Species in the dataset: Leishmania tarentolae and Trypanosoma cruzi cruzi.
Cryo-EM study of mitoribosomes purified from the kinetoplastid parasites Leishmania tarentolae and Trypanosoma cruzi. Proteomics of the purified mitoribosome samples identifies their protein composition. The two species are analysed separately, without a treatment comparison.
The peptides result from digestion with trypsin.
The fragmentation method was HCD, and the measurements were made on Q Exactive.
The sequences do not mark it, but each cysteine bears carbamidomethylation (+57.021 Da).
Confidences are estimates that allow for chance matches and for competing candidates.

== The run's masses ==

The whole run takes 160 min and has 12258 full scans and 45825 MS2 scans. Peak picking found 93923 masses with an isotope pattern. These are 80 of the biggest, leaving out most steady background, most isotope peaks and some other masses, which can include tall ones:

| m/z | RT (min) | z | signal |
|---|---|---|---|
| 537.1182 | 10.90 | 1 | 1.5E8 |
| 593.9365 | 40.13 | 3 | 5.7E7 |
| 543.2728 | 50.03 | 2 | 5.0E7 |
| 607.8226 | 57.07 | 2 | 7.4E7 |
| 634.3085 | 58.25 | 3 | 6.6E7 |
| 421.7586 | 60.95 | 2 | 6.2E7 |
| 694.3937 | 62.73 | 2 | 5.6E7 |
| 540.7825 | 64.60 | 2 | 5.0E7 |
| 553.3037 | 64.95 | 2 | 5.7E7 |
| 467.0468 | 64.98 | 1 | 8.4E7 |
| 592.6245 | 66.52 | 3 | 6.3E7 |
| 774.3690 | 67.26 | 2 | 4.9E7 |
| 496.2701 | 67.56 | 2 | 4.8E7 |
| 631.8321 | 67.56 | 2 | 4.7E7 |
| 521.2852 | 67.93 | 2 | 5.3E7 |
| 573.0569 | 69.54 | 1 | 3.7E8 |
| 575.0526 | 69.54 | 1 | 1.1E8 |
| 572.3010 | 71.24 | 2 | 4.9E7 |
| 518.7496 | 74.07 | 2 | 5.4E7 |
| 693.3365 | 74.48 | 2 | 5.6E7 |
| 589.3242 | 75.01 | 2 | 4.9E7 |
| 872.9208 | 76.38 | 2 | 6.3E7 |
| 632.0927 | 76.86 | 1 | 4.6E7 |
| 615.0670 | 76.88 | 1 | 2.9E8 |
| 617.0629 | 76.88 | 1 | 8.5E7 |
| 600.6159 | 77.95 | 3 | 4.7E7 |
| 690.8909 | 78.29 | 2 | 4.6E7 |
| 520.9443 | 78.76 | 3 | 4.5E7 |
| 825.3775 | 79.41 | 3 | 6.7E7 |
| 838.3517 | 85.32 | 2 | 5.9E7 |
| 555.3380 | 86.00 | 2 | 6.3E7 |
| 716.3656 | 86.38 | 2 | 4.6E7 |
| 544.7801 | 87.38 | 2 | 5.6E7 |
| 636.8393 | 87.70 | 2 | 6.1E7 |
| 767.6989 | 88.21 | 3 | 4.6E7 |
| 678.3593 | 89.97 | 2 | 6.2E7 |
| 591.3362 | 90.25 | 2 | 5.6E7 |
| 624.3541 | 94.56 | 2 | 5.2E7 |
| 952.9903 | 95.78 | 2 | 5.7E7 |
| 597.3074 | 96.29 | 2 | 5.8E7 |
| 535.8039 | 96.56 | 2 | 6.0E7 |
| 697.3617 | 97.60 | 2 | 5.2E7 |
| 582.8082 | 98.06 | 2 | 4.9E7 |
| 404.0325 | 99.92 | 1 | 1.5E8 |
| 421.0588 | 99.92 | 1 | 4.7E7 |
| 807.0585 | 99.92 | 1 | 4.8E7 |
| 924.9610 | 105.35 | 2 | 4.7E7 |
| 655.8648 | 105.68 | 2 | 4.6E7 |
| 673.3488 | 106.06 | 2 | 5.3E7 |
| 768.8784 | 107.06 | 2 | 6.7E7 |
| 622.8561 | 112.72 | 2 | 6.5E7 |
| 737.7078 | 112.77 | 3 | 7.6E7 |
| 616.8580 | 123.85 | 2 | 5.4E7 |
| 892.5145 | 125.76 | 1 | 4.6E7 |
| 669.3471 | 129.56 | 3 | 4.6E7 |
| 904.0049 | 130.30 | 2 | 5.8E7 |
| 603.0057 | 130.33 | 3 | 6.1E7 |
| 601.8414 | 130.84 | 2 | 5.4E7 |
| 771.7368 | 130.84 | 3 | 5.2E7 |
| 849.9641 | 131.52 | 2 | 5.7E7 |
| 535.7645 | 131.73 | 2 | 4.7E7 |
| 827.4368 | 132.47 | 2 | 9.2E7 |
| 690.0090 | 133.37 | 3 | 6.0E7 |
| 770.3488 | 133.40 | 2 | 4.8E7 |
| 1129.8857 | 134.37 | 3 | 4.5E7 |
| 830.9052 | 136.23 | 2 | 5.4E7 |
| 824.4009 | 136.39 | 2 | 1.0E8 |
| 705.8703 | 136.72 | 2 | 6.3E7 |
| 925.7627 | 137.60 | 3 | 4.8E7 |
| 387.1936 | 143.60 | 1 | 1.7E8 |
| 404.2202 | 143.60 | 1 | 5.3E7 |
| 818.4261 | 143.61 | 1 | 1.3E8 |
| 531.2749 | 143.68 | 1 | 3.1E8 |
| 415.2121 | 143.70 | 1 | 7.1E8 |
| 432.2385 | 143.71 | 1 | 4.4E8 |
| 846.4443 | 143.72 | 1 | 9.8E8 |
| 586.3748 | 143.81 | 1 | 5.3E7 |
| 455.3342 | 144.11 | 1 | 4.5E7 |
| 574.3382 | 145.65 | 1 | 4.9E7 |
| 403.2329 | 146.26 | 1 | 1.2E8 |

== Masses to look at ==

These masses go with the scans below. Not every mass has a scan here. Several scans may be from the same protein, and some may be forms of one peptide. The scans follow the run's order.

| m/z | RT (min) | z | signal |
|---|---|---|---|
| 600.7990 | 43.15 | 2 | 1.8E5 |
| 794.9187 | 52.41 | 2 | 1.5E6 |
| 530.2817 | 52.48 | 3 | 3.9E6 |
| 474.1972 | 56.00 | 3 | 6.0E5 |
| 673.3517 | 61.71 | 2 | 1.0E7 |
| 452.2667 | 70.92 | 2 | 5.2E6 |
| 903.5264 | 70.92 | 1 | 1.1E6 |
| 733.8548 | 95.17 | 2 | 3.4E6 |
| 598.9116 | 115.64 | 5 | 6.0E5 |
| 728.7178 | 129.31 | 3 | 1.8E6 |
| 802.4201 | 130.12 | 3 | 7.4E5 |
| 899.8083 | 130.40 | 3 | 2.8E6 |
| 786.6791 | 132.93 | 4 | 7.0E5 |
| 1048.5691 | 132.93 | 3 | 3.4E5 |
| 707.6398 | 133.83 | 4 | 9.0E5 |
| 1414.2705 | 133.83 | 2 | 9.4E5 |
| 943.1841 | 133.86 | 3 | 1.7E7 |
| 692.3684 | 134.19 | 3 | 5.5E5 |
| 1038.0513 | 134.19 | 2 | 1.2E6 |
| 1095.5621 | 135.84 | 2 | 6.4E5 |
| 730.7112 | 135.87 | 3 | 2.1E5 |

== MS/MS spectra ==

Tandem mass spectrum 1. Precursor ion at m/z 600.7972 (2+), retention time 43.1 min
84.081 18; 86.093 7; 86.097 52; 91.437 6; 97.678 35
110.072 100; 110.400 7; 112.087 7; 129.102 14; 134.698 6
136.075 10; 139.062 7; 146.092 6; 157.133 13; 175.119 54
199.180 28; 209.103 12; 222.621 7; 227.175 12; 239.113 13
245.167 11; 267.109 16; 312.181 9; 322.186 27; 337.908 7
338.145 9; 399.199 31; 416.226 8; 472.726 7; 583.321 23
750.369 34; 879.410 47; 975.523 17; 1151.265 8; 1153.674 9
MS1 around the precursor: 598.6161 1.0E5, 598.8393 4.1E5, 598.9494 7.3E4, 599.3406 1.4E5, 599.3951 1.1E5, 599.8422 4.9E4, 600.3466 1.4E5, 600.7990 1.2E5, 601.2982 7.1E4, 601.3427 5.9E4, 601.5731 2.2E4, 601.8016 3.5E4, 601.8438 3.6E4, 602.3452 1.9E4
Interpretation: LAHEYQFHR, 0.35
From: G domain-containing protein (LtaPh_3551800, A0A640KTU8), if the peptide is right
Identified fragments:
- 86.097: Imm-L/I
- 110.072: Imm-H
- 112.087: Imm-R-17
- 136.075: Imm-Y
- 157.133: a2
- 175.119: y1
- 209.103: internal AH
- 239.113: internal HE-28
- 267.109: internal HE
- 312.181: y2
- 322.186: b3
- 338.145: internal AHE
- 750.369: y5
- 879.410: y6

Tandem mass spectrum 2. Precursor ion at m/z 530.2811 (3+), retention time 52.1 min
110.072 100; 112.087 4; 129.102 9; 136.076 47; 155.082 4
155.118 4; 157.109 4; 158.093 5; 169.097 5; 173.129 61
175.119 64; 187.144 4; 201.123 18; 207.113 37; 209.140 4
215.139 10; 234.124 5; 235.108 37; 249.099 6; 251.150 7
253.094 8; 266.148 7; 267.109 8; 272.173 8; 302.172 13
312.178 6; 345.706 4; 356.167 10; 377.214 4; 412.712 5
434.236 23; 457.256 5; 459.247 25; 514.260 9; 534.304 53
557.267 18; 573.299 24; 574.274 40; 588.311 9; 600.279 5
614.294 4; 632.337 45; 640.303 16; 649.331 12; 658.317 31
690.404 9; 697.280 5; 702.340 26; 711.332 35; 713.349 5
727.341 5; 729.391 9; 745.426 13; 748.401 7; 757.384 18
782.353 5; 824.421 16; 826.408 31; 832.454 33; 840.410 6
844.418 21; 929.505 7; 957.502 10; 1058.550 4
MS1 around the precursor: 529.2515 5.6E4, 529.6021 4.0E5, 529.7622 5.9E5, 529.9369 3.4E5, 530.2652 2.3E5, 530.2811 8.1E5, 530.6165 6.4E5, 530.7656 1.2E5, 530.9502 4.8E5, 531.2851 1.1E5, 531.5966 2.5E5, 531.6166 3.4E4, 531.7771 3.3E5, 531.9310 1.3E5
Interpretation: SRSPETVSITPGTTR, 0.99
From: G domain-containing protein (LtaPh_3551800, A0A640KTU8)
Identified fragments:
- 112.087: Imm-R-17
- 157.109: y1-18
- 158.093: y1-17
- 175.119: y1
- 266.148: y5^2+
- 302.172: internal SIT
- 377.214: y3
- 434.236: y4
- 457.256: y9-18^2+
- 514.260: y5-17
- 557.267: b5
- 632.337: y6
- 640.303: b6-18
- 658.317: b6
- 729.391: a7
- 745.426: y7
- 757.384: b7
- 826.408: b8-18
- 832.454: y8
- 844.418: b8
- 929.505: a9
- 957.502: b9
- 1058.550: b10
Probably mixed in: YALHDFHR, charge 2, m/z 529.76; its peaks: b2 235.108, y2 312.178, y3 459.247, y4 574.274, b5 600.279, y5 711.332, y6 824.421

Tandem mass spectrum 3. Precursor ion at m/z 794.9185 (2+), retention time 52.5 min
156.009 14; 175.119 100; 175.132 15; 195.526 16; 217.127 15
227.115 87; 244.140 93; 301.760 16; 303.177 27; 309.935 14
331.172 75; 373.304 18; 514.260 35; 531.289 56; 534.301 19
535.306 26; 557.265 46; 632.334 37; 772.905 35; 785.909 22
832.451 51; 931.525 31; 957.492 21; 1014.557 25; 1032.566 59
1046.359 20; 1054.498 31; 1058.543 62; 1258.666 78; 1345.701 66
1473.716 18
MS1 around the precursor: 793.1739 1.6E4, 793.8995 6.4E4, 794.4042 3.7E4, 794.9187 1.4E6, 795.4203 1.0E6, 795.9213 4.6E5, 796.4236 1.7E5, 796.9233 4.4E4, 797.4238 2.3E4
Same neutral mass as scan 2, at another charge and at about the same time. The peaks in common include scan 2's b5, b9, b10, y1, y6 and y8.
Interpretation: SRSPETVSITPGTTR, 0.99
From: G domain-containing protein (LtaPh_3551800, A0A640KTU8)
Identified fragments:
- 175.119: y1
- 227.115: b2-17
- 244.140: b2
- 303.177: a3
- 331.172: b3
- 514.260: y5-17
- 531.289: y5
- 557.265: b5
- 632.334: y6
- 785.909: prec-18^2+
- 832.451: y8
- 931.525: y9
- 957.492: b9
- 1014.557: y10-18
- 1032.566: y10
- 1058.543: b10
- 1258.666: y12
- 1345.701: y13

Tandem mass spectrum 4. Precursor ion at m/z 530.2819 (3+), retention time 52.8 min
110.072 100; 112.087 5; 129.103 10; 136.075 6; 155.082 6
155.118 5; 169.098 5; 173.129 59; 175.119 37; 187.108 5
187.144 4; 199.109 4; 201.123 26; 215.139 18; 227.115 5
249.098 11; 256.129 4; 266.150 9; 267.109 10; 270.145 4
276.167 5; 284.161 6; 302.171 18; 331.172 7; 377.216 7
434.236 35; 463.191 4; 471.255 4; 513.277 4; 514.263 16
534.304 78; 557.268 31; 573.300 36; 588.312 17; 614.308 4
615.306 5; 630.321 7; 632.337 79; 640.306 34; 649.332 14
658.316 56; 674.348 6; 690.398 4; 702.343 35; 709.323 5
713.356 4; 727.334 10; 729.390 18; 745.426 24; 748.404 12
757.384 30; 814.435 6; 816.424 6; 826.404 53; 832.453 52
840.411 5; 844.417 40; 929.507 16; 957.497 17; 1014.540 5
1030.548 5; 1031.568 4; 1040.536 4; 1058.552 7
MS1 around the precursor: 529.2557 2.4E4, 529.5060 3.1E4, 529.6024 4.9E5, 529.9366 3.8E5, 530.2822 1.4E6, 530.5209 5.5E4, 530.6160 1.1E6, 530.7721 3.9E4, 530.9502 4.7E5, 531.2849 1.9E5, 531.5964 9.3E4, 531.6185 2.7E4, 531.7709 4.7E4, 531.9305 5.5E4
Same neutral mass as scan 3, in a different charge state and at about the same time. Shared peaks include scan 3's b3, b5, b9, b10, y1, y6 and y8.
Interpretation: SRSPETVSITPGTTR, 0.99
From: G domain-containing protein (LtaPh_3551800, A0A640KTU8)
Identified fragments:
- 112.087: Imm-R-17
- 155.082: internal PG
- 169.098: internal VS-18
- 173.129: internal TV-28
- 175.119: y1
- 187.108: internal VS
- 187.144: internal IT-28
- 199.109: internal TP
- 201.123: internal TV
- 215.139: internal IT
- 227.115: b2-17
- 256.129: internal TPG
- 266.150: y5^2+
- 276.167: y2
- 284.161: internal SIT-18
- 302.171: internal SIT
- 331.172: b3
- 377.216: y3
- 434.236: y4
- 513.277: y5-18
- 514.263: y5-17
- 557.268: b5
- 615.306: y6-17
- 630.321: a6
- 632.337: y6
- 640.306: b6-18
- 658.316: b6
- 729.390: a7
- 745.426: y7
- 757.384: b7
- 814.435: y8-18
- 816.424: a8
- 826.404: b8-18
- 832.453: y8
- 844.417: b8
- 929.507: a9
- 957.497: b9
- 1030.548: a10
- 1040.536: b10-18
- 1058.552: b10
Probably mixed in: RTVTDEHVDPYVR, charge 3, m/z 529.60; its peaks: y4 534.304, b5 573.300, y5 649.332, b6 702.343, y6 748.404

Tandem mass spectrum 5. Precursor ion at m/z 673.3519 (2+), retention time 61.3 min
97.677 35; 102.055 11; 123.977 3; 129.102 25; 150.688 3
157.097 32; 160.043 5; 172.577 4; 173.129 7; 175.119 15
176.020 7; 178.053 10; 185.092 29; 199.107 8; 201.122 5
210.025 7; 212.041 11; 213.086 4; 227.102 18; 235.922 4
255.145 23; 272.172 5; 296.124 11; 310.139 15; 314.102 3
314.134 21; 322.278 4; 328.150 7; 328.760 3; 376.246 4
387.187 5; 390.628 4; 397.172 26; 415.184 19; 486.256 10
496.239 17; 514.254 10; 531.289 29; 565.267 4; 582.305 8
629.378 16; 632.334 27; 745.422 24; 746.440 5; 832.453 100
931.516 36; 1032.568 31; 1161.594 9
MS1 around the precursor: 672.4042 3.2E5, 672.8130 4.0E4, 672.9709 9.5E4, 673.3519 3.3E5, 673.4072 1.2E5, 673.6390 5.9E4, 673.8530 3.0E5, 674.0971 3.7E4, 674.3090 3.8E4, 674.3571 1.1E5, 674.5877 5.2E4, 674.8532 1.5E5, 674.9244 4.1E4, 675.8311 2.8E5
Relative to scan 2, this peptide measures about 243.13 Da lighter. The peaks in common include that scan's y1, y6, y7 and y8. Moved by the same mass: scan 2's b5 to 314.134 (b3 here), b6 to 415.184 (b4 here), b7 to 514.254 (b5 here).
Interpretation: SPETVSITPGTTR, 0.99
From: G domain-containing protein (LtaPh_3551800, A0A640KTU8)
Identified fragments:
- 102.055: Imm-E
- 157.097: a2
- 173.129: internal TV-28
- 175.119: y1
- 185.092: b2
- 199.107: internal TP
- 201.122: internal TV
- 227.102: internal PE
- 296.124: b3-18
- 310.139: internal PET-18
- 314.134: b3
- 328.150: internal PET
- 387.187: a4
- 397.172: b4-18
- 415.184: b4
- 486.256: a5
- 496.239: b5-18
- 514.254: b5
- 531.289: y5
- 632.334: y6
- 745.422: y7
- 832.453: y8
- 931.516: y9
- 1032.568: y10
- 1161.594: y11

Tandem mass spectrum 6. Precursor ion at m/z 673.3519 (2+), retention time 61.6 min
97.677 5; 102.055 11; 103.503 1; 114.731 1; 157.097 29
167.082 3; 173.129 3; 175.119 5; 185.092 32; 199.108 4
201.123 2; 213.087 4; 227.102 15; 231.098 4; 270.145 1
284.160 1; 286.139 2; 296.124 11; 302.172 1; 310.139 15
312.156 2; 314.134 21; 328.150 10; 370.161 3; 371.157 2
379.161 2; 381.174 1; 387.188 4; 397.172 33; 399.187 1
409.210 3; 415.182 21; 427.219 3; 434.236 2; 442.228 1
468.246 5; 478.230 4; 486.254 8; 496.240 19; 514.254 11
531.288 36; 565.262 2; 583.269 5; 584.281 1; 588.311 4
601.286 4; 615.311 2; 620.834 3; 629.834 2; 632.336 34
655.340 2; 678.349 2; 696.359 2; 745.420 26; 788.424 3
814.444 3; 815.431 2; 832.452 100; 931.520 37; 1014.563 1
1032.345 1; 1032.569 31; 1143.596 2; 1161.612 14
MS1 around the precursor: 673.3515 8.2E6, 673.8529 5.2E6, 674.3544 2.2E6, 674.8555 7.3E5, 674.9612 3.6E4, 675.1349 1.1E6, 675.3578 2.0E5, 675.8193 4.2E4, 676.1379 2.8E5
Same precursor as scan 5 and at about the same time. Shared peaks include that scan's y1, y5, y6, y7, y8, y9, y10 and y11.
Interpretation: SPETVSITPGTTR, 0.99
From: G domain-containing protein (LtaPh_3551800, A0A640KTU8)
Identified fragments:
- 102.055: Imm-E
- 157.097: a2
- 167.082: b2-18
- 173.129: internal TV-28
- 175.119: y1
- 185.092: b2
- 199.108: internal TP
- 201.123: internal TV
- 213.087: internal ET-18
- 227.102: internal PE
- 231.098: internal ET
- 284.160: internal SIT-18
- 286.139: a3
- 296.124: b3-18
- 302.172: internal SIT
- 310.139: internal PET-18
- 314.134: b3
- 328.150: internal PET
- 387.188: a4
- 397.172: b4-18
- 415.182: b4
- 427.219: internal PETV
- 434.236: y4
- 486.254: a5
- 496.240: b5-18
- 514.254: b5
- 531.288: y5
- 583.269: b6-18
- 601.286: b6
- 615.311: y6-17
- 620.834: y12-18^2+
- 629.834: y12^2+
- 632.336: y6
- 696.359: b7-18
- 745.420: y7
- 814.444: y8-18
- 815.431: y8-17
- 832.452: y8
- 931.520: y9
- 1014.563: y10-18
- 1032.569: y10
- 1143.596: y11-18
- 1161.612: y11

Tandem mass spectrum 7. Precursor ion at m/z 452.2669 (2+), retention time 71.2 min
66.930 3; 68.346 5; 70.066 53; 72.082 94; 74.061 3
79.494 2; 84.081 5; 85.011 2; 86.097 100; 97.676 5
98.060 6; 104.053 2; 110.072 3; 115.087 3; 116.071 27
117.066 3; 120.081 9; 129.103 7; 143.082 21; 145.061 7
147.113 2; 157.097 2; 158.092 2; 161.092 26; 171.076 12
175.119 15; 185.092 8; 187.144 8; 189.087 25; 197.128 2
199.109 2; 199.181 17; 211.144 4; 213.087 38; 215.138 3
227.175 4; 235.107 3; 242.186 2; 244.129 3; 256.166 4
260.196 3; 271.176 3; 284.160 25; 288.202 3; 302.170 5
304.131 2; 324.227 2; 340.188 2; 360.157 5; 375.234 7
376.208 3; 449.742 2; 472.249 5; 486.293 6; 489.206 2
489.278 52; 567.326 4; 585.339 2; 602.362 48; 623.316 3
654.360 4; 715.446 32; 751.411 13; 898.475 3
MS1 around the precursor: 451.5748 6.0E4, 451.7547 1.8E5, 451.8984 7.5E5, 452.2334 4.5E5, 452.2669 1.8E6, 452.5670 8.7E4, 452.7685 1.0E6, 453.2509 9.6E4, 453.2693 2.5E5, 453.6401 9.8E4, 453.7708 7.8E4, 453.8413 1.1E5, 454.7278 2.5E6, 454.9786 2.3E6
Interpretation: STLINSLR, 0.99
From: G domain-containing protein (LtaPh_3551800, A0A640KTU8)
Identified fragments:
- 74.061: Imm-T
- 86.097: Imm-L/I
- 158.092: y1-17
- 161.092: a2
- 171.076: b2-18
- 175.119: y1
- 187.144: internal TL-28
- 189.087: b2
- 197.128: internal TL-18
- 199.181: internal LI-28
- 215.138: internal TL
- 227.175: internal LI
- 271.176: y2-17
- 284.160: b3-18
- 288.202: y2
- 302.170: b3
- 375.234: y3
- 472.249: y4-17
- 489.278: y4
- 585.339: y5-17
- 602.362: y5
- 715.446: y6
Probably mixed in: SGVPDFPSTYRK, charge 3, m/z 451.90; its peaks: b2 145.061, y1 147.113, b3 244.129, y4 567.326, y5 654.360, y6 751.411, y7 898.475

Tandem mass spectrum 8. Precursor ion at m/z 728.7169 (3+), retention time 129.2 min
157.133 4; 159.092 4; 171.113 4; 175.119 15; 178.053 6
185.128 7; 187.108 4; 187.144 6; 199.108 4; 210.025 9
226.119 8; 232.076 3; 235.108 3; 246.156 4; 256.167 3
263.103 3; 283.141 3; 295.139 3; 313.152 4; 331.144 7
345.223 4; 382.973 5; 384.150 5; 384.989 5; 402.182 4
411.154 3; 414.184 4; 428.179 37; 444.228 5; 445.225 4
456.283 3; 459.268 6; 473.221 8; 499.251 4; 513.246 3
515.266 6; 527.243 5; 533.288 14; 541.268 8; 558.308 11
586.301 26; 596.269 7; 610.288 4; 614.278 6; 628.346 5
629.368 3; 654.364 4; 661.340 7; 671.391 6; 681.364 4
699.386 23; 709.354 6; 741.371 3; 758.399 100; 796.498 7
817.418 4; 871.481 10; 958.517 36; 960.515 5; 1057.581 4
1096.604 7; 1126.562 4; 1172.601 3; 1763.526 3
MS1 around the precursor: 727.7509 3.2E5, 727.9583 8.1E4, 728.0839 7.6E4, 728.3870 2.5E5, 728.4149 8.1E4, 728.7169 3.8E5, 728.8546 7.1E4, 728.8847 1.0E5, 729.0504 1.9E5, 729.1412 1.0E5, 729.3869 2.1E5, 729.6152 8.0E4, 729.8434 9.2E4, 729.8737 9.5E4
Interpretation: LAACGIIPTNDVSLPQGMVAR at M+1, 0.99
From: G domain-containing protein (LtaPh_3551800, A0A640KTU8)
Identified fragments:
- 157.133: a2
- 171.113: internal GI
- 175.119: y1
- 185.128: b2
- 187.108: internal VS
- 199.108: internal PT
- 226.119: internal PQ
- 232.076: internal AC
- 246.156: y2
- 256.167: b3
- 283.141: internal PQG
- 295.139: internal PTN-18
- 313.152: internal PTN
- 331.144: internal CGI
- 345.223: y3
- 402.182: internal ACGI
- 414.184: internal PQGM
- 428.179: internal PTND
- 444.228: internal CGII
- 445.225: a5
- 473.221: b5
- 513.246: internal PQGMV
- 527.243: internal PTNDV
- 533.288: y5
- 558.308: a6
- 586.301: b6
- 614.278: internal PTNDVS
- 661.340: y6
- 671.391: a7
- 681.364: b7-18
- 699.386: b7
- 741.371: y7-17
- 758.399: y7
- 871.481: y8
- 958.517: y9
- 1057.581: y10
- 1126.562: b11
- 1172.601: y11

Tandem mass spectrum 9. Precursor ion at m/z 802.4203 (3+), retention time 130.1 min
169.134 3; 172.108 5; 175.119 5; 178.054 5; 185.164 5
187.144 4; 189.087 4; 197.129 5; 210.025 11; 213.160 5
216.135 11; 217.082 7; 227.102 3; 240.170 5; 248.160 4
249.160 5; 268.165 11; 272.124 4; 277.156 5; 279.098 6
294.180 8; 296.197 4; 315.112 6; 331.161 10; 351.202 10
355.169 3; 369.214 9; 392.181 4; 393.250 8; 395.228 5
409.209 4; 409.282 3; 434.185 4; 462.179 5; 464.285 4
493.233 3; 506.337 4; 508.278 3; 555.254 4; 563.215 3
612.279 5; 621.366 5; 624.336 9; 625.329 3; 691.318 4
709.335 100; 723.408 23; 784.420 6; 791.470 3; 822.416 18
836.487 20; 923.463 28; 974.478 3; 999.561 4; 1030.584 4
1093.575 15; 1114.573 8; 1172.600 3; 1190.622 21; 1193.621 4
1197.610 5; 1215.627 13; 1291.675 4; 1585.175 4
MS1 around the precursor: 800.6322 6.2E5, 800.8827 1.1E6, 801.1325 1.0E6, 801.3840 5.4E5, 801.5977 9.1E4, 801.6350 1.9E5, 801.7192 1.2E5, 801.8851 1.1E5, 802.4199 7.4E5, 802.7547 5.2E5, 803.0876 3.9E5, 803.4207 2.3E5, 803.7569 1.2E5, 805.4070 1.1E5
Interpretation: SKDPPVVLYDTPGLTLPGCFTK, 0.99
From: G domain-containing protein (LtaPh_3551800, A0A640KTU8)
Identified fragments:
- 169.134: internal PV-28
- 185.164: internal VL-28
- 189.087: internal DT-28
- 197.129: internal PV
- 213.160: internal VL
- 216.135: b2
- 217.082: internal DT
- 248.160: y2
- 249.160: internal LY-28
- 268.165: internal PGL
- 277.156: internal LY
- 279.098: internal YD
- 294.180: internal PPV
- 296.197: internal PVV
- 315.112: internal PGC
- 331.161: b3
- 355.169: y6^2+
- 369.214: internal TPGL
- 392.181: internal LYD
- 393.250: internal PPVV
- 395.228: y3
- 409.209: internal DPPV
- 409.282: internal PVVL
- 462.179: internal PGCF
- 506.337: internal PPVVL
- 555.254: y4
- 612.279: y5
- 624.336: b6
- 691.318: y6-18
- 709.335: y6
- 723.408: b7
- 822.416: y7
- 836.487: b8
- 923.463: y8
- 999.561: b9
- 1093.575: y10
- 1114.573: b10
- 1172.600: y11-18
- 1190.622: y11
- 1197.610: b11-18
- 1215.627: b11
- 1291.675: y12

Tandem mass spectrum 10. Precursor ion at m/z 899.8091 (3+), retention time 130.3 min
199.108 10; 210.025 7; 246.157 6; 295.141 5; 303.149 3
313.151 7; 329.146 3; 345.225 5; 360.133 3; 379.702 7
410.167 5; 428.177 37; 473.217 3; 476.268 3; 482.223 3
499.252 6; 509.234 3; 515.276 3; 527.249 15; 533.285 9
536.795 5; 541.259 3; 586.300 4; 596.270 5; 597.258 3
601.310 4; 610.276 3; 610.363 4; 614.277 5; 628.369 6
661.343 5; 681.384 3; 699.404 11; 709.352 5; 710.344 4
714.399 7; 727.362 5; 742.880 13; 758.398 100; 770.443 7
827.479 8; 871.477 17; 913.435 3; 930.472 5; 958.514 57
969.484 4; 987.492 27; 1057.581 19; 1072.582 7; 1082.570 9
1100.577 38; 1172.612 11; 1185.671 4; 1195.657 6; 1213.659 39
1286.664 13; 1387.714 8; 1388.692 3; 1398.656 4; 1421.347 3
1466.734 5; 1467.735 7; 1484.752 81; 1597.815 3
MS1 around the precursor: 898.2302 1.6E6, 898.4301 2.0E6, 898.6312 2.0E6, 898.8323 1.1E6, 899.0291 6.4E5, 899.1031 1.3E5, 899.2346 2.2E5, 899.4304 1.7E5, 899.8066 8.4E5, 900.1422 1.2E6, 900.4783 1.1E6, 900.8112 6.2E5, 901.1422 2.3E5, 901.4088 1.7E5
Interpretation: ESGLKLAACGIIPTNDVSLPQGMVAR, 0.99
From: G domain-containing protein (LtaPh_3551800, A0A640KTU8)
Identified fragments:
- 199.108: internal PT
- 246.157: y2
- 295.141: internal PTN-18
- 313.151: internal PTN
- 329.146: internal NDV
- 345.225: y3
- 360.133: internal AACG
- 379.702: y7^2+
- 428.177: internal PTND
- 476.268: y4
- 515.276: b5
- 527.249: internal PTNDV
- 533.285: y5
- 610.363: b6-18
- 614.277: internal PTNDVS
- 628.369: b6
- 661.343: y6
- 681.384: b7-18
- 699.404: b7
- 742.880: y14^2+
- 758.398: y7
- 770.443: b8
- 871.477: y8
- 913.435: b9-17
- 930.472: b9
- 958.514: y9
- 969.484: b10-18
- 987.492: b10
- 1057.581: y10
- 1072.582: a11
- 1082.570: b11-18
- 1100.577: b11
- 1172.612: y11
- 1185.671: a12
- 1195.657: b12-18
- 1213.659: b12
- 1286.664: y12
- 1387.714: y13
- 1466.734: y14-18
- 1467.735: y14-17
- 1484.752: y14
- 1597.815: y15

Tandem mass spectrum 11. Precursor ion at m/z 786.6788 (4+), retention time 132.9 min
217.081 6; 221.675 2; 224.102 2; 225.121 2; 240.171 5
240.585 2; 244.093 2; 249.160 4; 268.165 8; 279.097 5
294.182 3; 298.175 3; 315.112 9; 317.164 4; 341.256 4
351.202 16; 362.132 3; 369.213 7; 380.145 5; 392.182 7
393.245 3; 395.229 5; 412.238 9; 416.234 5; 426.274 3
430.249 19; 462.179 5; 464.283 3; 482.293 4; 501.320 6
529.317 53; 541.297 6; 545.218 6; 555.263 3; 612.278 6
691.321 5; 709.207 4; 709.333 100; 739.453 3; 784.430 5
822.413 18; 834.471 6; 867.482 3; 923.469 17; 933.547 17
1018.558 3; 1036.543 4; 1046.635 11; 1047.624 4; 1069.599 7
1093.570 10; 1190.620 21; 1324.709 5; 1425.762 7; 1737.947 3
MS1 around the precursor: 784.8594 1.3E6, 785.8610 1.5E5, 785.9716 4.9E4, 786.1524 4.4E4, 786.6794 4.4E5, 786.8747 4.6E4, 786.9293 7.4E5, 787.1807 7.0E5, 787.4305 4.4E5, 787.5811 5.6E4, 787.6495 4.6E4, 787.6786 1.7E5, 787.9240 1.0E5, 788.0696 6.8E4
Compared with scan 9, the neutral mass is about 738.45 Da heavier. The peaks in common include scan 9's y3, y4, y5, y6, y7, y8, y10 and y11. Shifted by that mass: that scan's b3 to 1069.599 (b10 here).
Interpretation: GMKLVPLSKDPPVVLYDTPGLTLPGCFTK, 0.99
From: G domain-containing protein (LtaPh_3551800, A0A640KTU8)
Identified fragments:
- 217.081: internal DT
- 268.165: internal PGL
- 279.097: internal YD
- 294.182: internal PPV
- 298.175: internal PLS
- 315.112: internal PGC
- 317.164: b3
- 341.256: internal KLV
- 362.132: internal YDT-18
- 369.213: internal TPGL
- 380.145: internal YDT
- 392.182: internal LYD
- 395.229: y3
- 412.238: b4-18
- 426.274: internal PLSK
- 430.249: b4
- 462.179: internal PGCF
- 501.320: a5
- 529.317: b5
- 541.297: internal PLSKD
- 555.263: y4
- 612.278: y5
- 691.321: y6-18
- 709.333: y6
- 739.453: b7
- 822.413: y7
- 923.469: y8
- 1036.543: y9
- 1069.599: b10
- 1093.570: y10
- 1190.620: y11

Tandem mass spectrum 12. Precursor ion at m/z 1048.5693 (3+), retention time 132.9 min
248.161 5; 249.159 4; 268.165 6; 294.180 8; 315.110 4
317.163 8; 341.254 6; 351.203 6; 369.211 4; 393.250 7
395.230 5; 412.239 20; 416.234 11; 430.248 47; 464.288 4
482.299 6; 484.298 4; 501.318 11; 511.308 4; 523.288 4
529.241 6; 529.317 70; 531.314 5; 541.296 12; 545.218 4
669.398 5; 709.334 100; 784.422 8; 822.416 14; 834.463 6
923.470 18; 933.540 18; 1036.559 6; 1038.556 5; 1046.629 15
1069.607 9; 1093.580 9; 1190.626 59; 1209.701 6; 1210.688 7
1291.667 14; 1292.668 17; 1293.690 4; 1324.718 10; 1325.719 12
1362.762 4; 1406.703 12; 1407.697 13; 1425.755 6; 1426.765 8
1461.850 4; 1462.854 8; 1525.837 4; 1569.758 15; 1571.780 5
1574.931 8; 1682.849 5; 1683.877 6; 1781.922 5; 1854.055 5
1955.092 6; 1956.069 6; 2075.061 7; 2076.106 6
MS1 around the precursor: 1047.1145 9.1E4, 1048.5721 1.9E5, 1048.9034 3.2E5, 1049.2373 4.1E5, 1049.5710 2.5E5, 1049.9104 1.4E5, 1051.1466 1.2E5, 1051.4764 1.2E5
The same neutral mass as scan 11, in a different charge state and at about the same time. Shared peaks include scan 11's b10, y3, y6, y7, y8, y9, y10 and y11.
Interpretation: GMKLVPLSKDPPVVLYDTPGLTLPGCFTK, 0.99
From: G domain-containing protein (LtaPh_3551800, A0A640KTU8)
Identified fragments:
- 248.161: y2
- 268.165: internal PGL
- 294.180: internal PPV
- 315.110: internal PGC
- 317.163: b3
- 341.254: internal KLV
- 369.211: internal TPGL
- 393.250: internal PPVV
- 395.230: y3
- 412.239: b4-18
- 430.248: b4
- 482.299: internal PGLTL
- 501.318: a5
- 511.308: b5-18
- 529.317: b5
- 541.296: internal PLSKD
- 669.398: internal PPVVLY
- 709.334: y6
- 822.416: y7
- 923.470: y8
- 1036.559: y9
- 1069.607: b10
- 1093.580: y10
- 1190.626: y11
- 1291.667: y12
- 1292.668: y12 13C
- 1362.762: b13
- 1406.703: y13
- 1407.697: y13 13C
- 1461.850: b14
- 1569.758: y14
- 1574.931: b15
- 1682.849: y15
- 1781.922: y16
- 2075.061: y19

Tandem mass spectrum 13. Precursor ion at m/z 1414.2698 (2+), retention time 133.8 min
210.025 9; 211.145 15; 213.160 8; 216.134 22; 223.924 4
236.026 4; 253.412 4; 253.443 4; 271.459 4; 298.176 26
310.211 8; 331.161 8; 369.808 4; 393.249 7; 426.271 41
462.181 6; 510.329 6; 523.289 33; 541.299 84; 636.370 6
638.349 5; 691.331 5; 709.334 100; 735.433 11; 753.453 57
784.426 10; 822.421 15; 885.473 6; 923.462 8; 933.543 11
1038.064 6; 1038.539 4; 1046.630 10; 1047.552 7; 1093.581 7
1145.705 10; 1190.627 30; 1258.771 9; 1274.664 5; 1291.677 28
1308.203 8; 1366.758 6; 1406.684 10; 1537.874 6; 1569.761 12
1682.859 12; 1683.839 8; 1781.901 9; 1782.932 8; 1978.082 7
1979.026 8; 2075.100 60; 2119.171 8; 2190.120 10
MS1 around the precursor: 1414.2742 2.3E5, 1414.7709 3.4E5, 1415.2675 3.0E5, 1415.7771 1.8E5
Relative to scan 12, this peptide measures about 316.16 Da lighter. The peaks in common include that scan's y10, y11, y12, y13, y14, y15, y16 and y19. Moved by the same mass: scan 12's b5 to 213.160 (b2 here), b10 to 753.453 (b7 here), b14 to 1145.705 (b11 here), b15 to 1258.771 (b12 here).
Interpretation: LVPLSKDPPVVLYDTPGLTLPGCFTK, 0.99
From: G domain-containing protein (LtaPh_3551800, A0A640KTU8)
Identified fragments:
- 211.145: internal PL
- 213.160: b2
- 216.134: internal SK
- 298.176: internal PLS
- 310.211: b3
- 331.161: internal SKD
- 393.249: internal PPVV
- 426.271: internal PLSK
- 462.181: internal PGCF
- 510.329: b5
- 541.299: internal PLSKD
- 638.349: internal PLSKDP
- 691.331: y6-18
- 709.334: y6
- 735.433: b7-18
- 753.453: b7
- 822.421: y7
- 923.462: y8
- 1038.064: y19^2+
- 1046.630: b10
- 1093.581: y10
- 1145.705: b11
- 1190.627: y11
- 1258.771: b12
- 1274.664: y12-17
- 1291.677: y12
- 1308.203: y24^2+
- 1406.684: y13
- 1569.761: y14
- 1682.859: y15
- 1781.901: y16
- 2075.100: y19
- 2119.171: b20
- 2190.120: y20

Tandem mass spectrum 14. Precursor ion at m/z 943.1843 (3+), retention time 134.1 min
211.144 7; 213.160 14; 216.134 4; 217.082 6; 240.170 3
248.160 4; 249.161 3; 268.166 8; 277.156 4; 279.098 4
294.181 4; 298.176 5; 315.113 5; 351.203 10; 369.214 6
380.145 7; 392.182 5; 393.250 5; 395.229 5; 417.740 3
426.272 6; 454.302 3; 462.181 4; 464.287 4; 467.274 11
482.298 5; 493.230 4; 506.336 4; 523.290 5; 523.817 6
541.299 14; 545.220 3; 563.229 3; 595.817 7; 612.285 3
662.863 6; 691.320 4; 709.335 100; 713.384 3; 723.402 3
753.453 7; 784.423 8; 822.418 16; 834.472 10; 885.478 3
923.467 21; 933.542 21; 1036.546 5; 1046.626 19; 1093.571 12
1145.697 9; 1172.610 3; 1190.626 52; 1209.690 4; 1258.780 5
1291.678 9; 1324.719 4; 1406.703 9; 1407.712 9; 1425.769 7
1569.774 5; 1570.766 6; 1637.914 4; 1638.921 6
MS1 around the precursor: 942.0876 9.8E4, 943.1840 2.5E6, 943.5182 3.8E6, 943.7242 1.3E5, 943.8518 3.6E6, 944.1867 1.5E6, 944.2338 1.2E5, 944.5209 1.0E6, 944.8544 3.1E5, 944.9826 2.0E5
The same neutral mass as scan 13, at another charge and at about the same time. Shared peaks include scan 13's y6, y7, y8, y10, y11, y12, y13 and y14.
Interpretation: LVPLSKDPPVVLYDTPGLTLPGCFTK, 0.99
From: G domain-containing protein (LtaPh_3551800, A0A640KTU8)
Identified fragments:
- 211.144: internal PL
- 213.160: b2
- 216.134: internal SK
- 217.082: internal DT
- 248.160: y2
- 249.161: internal LY-28
- 268.166: internal PGL
- 277.156: internal LY
- 279.098: internal YD
- 294.181: internal PPV
- 298.176: internal PLS
- 315.113: internal PGC
- 369.214: internal TPGL
- 380.145: internal YDT
- 392.182: internal LYD
- 393.250: internal PPVV
- 395.229: y3
- 426.272: internal PLSK
- 462.181: internal PGCF
- 482.298: internal PGLTL
- 493.230: internal LYDT
- 506.336: internal PPVVL
- 523.817: b10^2+
- 541.299: internal PLSKD
- 563.229: internal PGCFT
- 595.817: y11^2+
- 612.285: y5
- 691.320: y6-18
- 709.335: y6
- 753.453: b7
- 822.418: y7
- 923.467: y8
- 1036.546: y9
- 1046.626: b10
- 1093.571: y10
- 1145.697: b11
- 1172.610: y11-18
- 1190.626: y11
- 1258.780: b12
- 1291.678: y12
- 1406.703: y13
- 1407.712: y13 13C
- 1569.774: y14
- 1570.766: y14 13C
- 1637.914: b15
- 1638.921: b15 13C

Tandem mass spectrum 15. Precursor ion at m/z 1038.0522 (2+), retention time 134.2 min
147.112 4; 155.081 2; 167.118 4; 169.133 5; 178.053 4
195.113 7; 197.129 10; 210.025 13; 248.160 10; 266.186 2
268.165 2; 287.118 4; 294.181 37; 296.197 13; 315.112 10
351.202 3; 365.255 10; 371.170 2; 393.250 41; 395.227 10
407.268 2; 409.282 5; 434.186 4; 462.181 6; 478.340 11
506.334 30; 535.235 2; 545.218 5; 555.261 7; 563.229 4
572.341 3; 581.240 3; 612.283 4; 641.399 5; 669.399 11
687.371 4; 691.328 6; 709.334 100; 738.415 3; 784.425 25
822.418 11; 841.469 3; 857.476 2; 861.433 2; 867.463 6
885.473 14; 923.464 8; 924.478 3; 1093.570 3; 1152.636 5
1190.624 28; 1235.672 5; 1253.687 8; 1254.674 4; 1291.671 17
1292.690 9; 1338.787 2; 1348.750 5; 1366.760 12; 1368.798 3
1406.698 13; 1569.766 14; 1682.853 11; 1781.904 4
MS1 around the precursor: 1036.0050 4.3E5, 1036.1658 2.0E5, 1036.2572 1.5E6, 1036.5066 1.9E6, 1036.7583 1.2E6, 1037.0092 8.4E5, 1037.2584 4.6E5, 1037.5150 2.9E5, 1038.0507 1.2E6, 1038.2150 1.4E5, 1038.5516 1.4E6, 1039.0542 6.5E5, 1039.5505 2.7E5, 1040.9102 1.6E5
Against scan 9, the neutral mass is about 330.15 Da lighter. Recurring here: scan 9's y4, y5, y6, y7, y8, y10, y11 and y12. Shifted by that mass: that scan's b6 to 294.181 (b3 here), b7 to 393.250 (b4 here), b8 to 506.334 (b5 here), b9 to 669.399 (b6 here), b10 to 784.425 (b7 here).
Interpretation: PPVVLYDTPGLTLPGCFTK, 0.99
From: G domain-containing protein (LtaPh_3551800, A0A640KTU8)
Identified fragments:
- 147.112: y1
- 155.081: internal PG
- 167.118: a2
- 169.133: internal PV-28
- 195.113: b2
- 197.129: internal PV
- 248.160: y2
- 266.186: a3
- 268.165: internal PGL
- 294.181: b3
- 296.197: internal PVV
- 315.112: internal PGC
- 365.255: a4
- 393.250: b4
- 395.227: y3
- 409.282: internal PVVL
- 462.181: internal PGCF
- 478.340: a5
- 506.334: b5
- 555.261: y4
- 563.229: internal PGCFT
- 572.341: internal PVVLY
- 612.283: y5
- 641.399: a6
- 669.399: b6
- 687.371: internal PVVLYD
- 691.328: y6-18
- 709.334: y6
- 784.425: b7
- 822.418: y7
- 857.476: a8
- 867.463: b8-18
- 885.473: b8
- 923.464: y8
- 1093.570: y10
- 1152.636: b11
- 1190.624: y11
- 1235.672: b12-18
- 1253.687: b12
- 1291.671: y12
- 1348.750: b13-18
- 1366.760: b13
- 1406.698: y13
- 1569.766: y14
- 1682.853: y15
- 1781.904: y16

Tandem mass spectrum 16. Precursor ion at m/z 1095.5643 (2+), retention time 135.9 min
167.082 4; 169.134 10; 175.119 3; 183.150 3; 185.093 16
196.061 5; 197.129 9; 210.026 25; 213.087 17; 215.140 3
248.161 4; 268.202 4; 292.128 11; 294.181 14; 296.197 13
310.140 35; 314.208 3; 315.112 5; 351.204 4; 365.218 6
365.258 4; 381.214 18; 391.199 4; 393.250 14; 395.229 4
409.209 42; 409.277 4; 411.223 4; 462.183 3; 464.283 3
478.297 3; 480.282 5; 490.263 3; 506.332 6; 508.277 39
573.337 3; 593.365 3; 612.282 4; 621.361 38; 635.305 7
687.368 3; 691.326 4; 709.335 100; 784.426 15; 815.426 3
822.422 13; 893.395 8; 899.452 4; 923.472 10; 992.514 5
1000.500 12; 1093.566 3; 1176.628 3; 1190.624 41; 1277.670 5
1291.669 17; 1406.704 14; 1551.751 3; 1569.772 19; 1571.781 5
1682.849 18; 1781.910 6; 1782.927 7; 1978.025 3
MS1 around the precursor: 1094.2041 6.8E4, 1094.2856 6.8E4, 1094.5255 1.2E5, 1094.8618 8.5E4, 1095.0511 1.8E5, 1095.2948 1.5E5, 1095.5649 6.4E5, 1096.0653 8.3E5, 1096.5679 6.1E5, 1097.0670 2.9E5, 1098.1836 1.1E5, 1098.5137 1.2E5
Against scan 15, the neutral mass is about 115.02 Da heavier. The peaks in common include scan 15's y8, y10, y11, y12, y13, y14, y15 and y16. Moved by the same mass: that scan's b2 to 310.140 (b3 here), b3 to 409.209 (b4 here), b4 to 508.277 (b5 here), b5 to 621.361 (b6 here), b6 to 784.426 (b7 here).
Interpretation: DPPVVLYDTPGLTLPGCFTK, 0.99
From: G domain-containing protein (LtaPh_3551800, A0A640KTU8)
Identified fragments:
- 169.134: internal PV-28
- 185.093: a2
- 197.129: internal PV
- 213.087: b2
- 215.140: internal LT
- 248.161: y2
- 292.128: b3-18
- 294.181: internal PPV
- 296.197: internal PVV
- 310.140: b3
- 315.112: internal PGC
- 381.214: a4
- 391.199: b4-18
- 393.250: internal PPVV
- 395.229: y3
- 409.209: b4
- 462.183: internal PGCF
- 480.282: a5
- 490.263: b5-18
- 506.332: internal PPVVL
- 508.277: b5
- 593.365: a6
- 612.282: y5
- 621.361: b6
- 687.368: internal PVVLYD
- 691.326: y6-18
- 709.335: y6
- 784.426: b7
- 822.422: y7
- 899.452: b8
- 923.472: y8
- 1000.500: b9
- 1093.566: y10
- 1190.624: y11
- 1291.669: y12
- 1406.704: y13
- 1551.751: y14-18
- 1569.772: y14
- 1682.849: y15
- 1781.910: y16
- 1782.927: y16 13C
- 1978.025: y18

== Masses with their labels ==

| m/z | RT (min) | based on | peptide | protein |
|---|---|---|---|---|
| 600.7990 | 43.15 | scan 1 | LAHEYQFHR (only a guess) | G domain-containing protein (A0A640KTU8), if the peptide is right |
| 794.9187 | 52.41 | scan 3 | SRSPETVSITPGTTR | G domain-containing protein (A0A640KTU8) |
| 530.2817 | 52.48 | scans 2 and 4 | SRSPETVSITPGTTR | G domain-containing protein (A0A640KTU8) |
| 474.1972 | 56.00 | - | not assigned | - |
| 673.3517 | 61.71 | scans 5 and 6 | SPETVSITPGTTR | G domain-containing protein (A0A640KTU8) |
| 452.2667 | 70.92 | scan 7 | STLINSLR | G domain-containing protein (A0A640KTU8) |
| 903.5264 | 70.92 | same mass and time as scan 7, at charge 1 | STLINSLR | G domain-containing protein (A0A640KTU8) |
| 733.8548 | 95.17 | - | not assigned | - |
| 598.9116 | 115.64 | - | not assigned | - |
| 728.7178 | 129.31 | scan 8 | LAACGIIPTNDVSLPQGMVAR at M+1 | G domain-containing protein (A0A640KTU8) |
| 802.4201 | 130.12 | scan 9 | SKDPPVVLYDTPGLTLPGCFTK | G domain-containing protein (A0A640KTU8) |
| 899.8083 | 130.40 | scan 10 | ESGLKLAACGIIPTNDVSLPQGMVAR | G domain-containing protein (A0A640KTU8) |
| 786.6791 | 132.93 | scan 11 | GMKLVPLSKDPPVVLYDTPGLTLPGCFTK | G domain-containing protein (A0A640KTU8) |
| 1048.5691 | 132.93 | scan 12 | GMKLVPLSKDPPVVLYDTPGLTLPGCFTK | G domain-containing protein (A0A640KTU8) |
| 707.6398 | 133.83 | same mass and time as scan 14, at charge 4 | LVPLSKDPPVVLYDTPGLTLPGCFTK | G domain-containing protein (A0A640KTU8) |
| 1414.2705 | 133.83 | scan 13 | LVPLSKDPPVVLYDTPGLTLPGCFTK | G domain-containing protein (A0A640KTU8) |
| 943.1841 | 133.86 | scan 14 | LVPLSKDPPVVLYDTPGLTLPGCFTK | G domain-containing protein (A0A640KTU8) |
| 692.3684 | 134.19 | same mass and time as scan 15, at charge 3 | PPVVLYDTPGLTLPGCFTK | G domain-containing protein (A0A640KTU8) |
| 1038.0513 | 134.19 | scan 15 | PPVVLYDTPGLTLPGCFTK | G domain-containing protein (A0A640KTU8) |
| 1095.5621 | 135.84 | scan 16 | DPPVVLYDTPGLTLPGCFTK | G domain-containing protein (A0A640KTU8) |
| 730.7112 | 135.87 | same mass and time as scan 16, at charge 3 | DPPVVLYDTPGLTLPGCFTK | G domain-containing protein (A0A640KTU8) |

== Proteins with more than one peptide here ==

- Scans 2, 3, 4, 5, 6, 7, 8, 9, 10, 11, 12, 13, 14, 15 and 16: 10 peptides of G domain-containing protein (LtaPh_3551800, A0A640KTU8). These scans cover residues 177-184 and 199-268 of its 464 residues. Scan 1 may belong here too.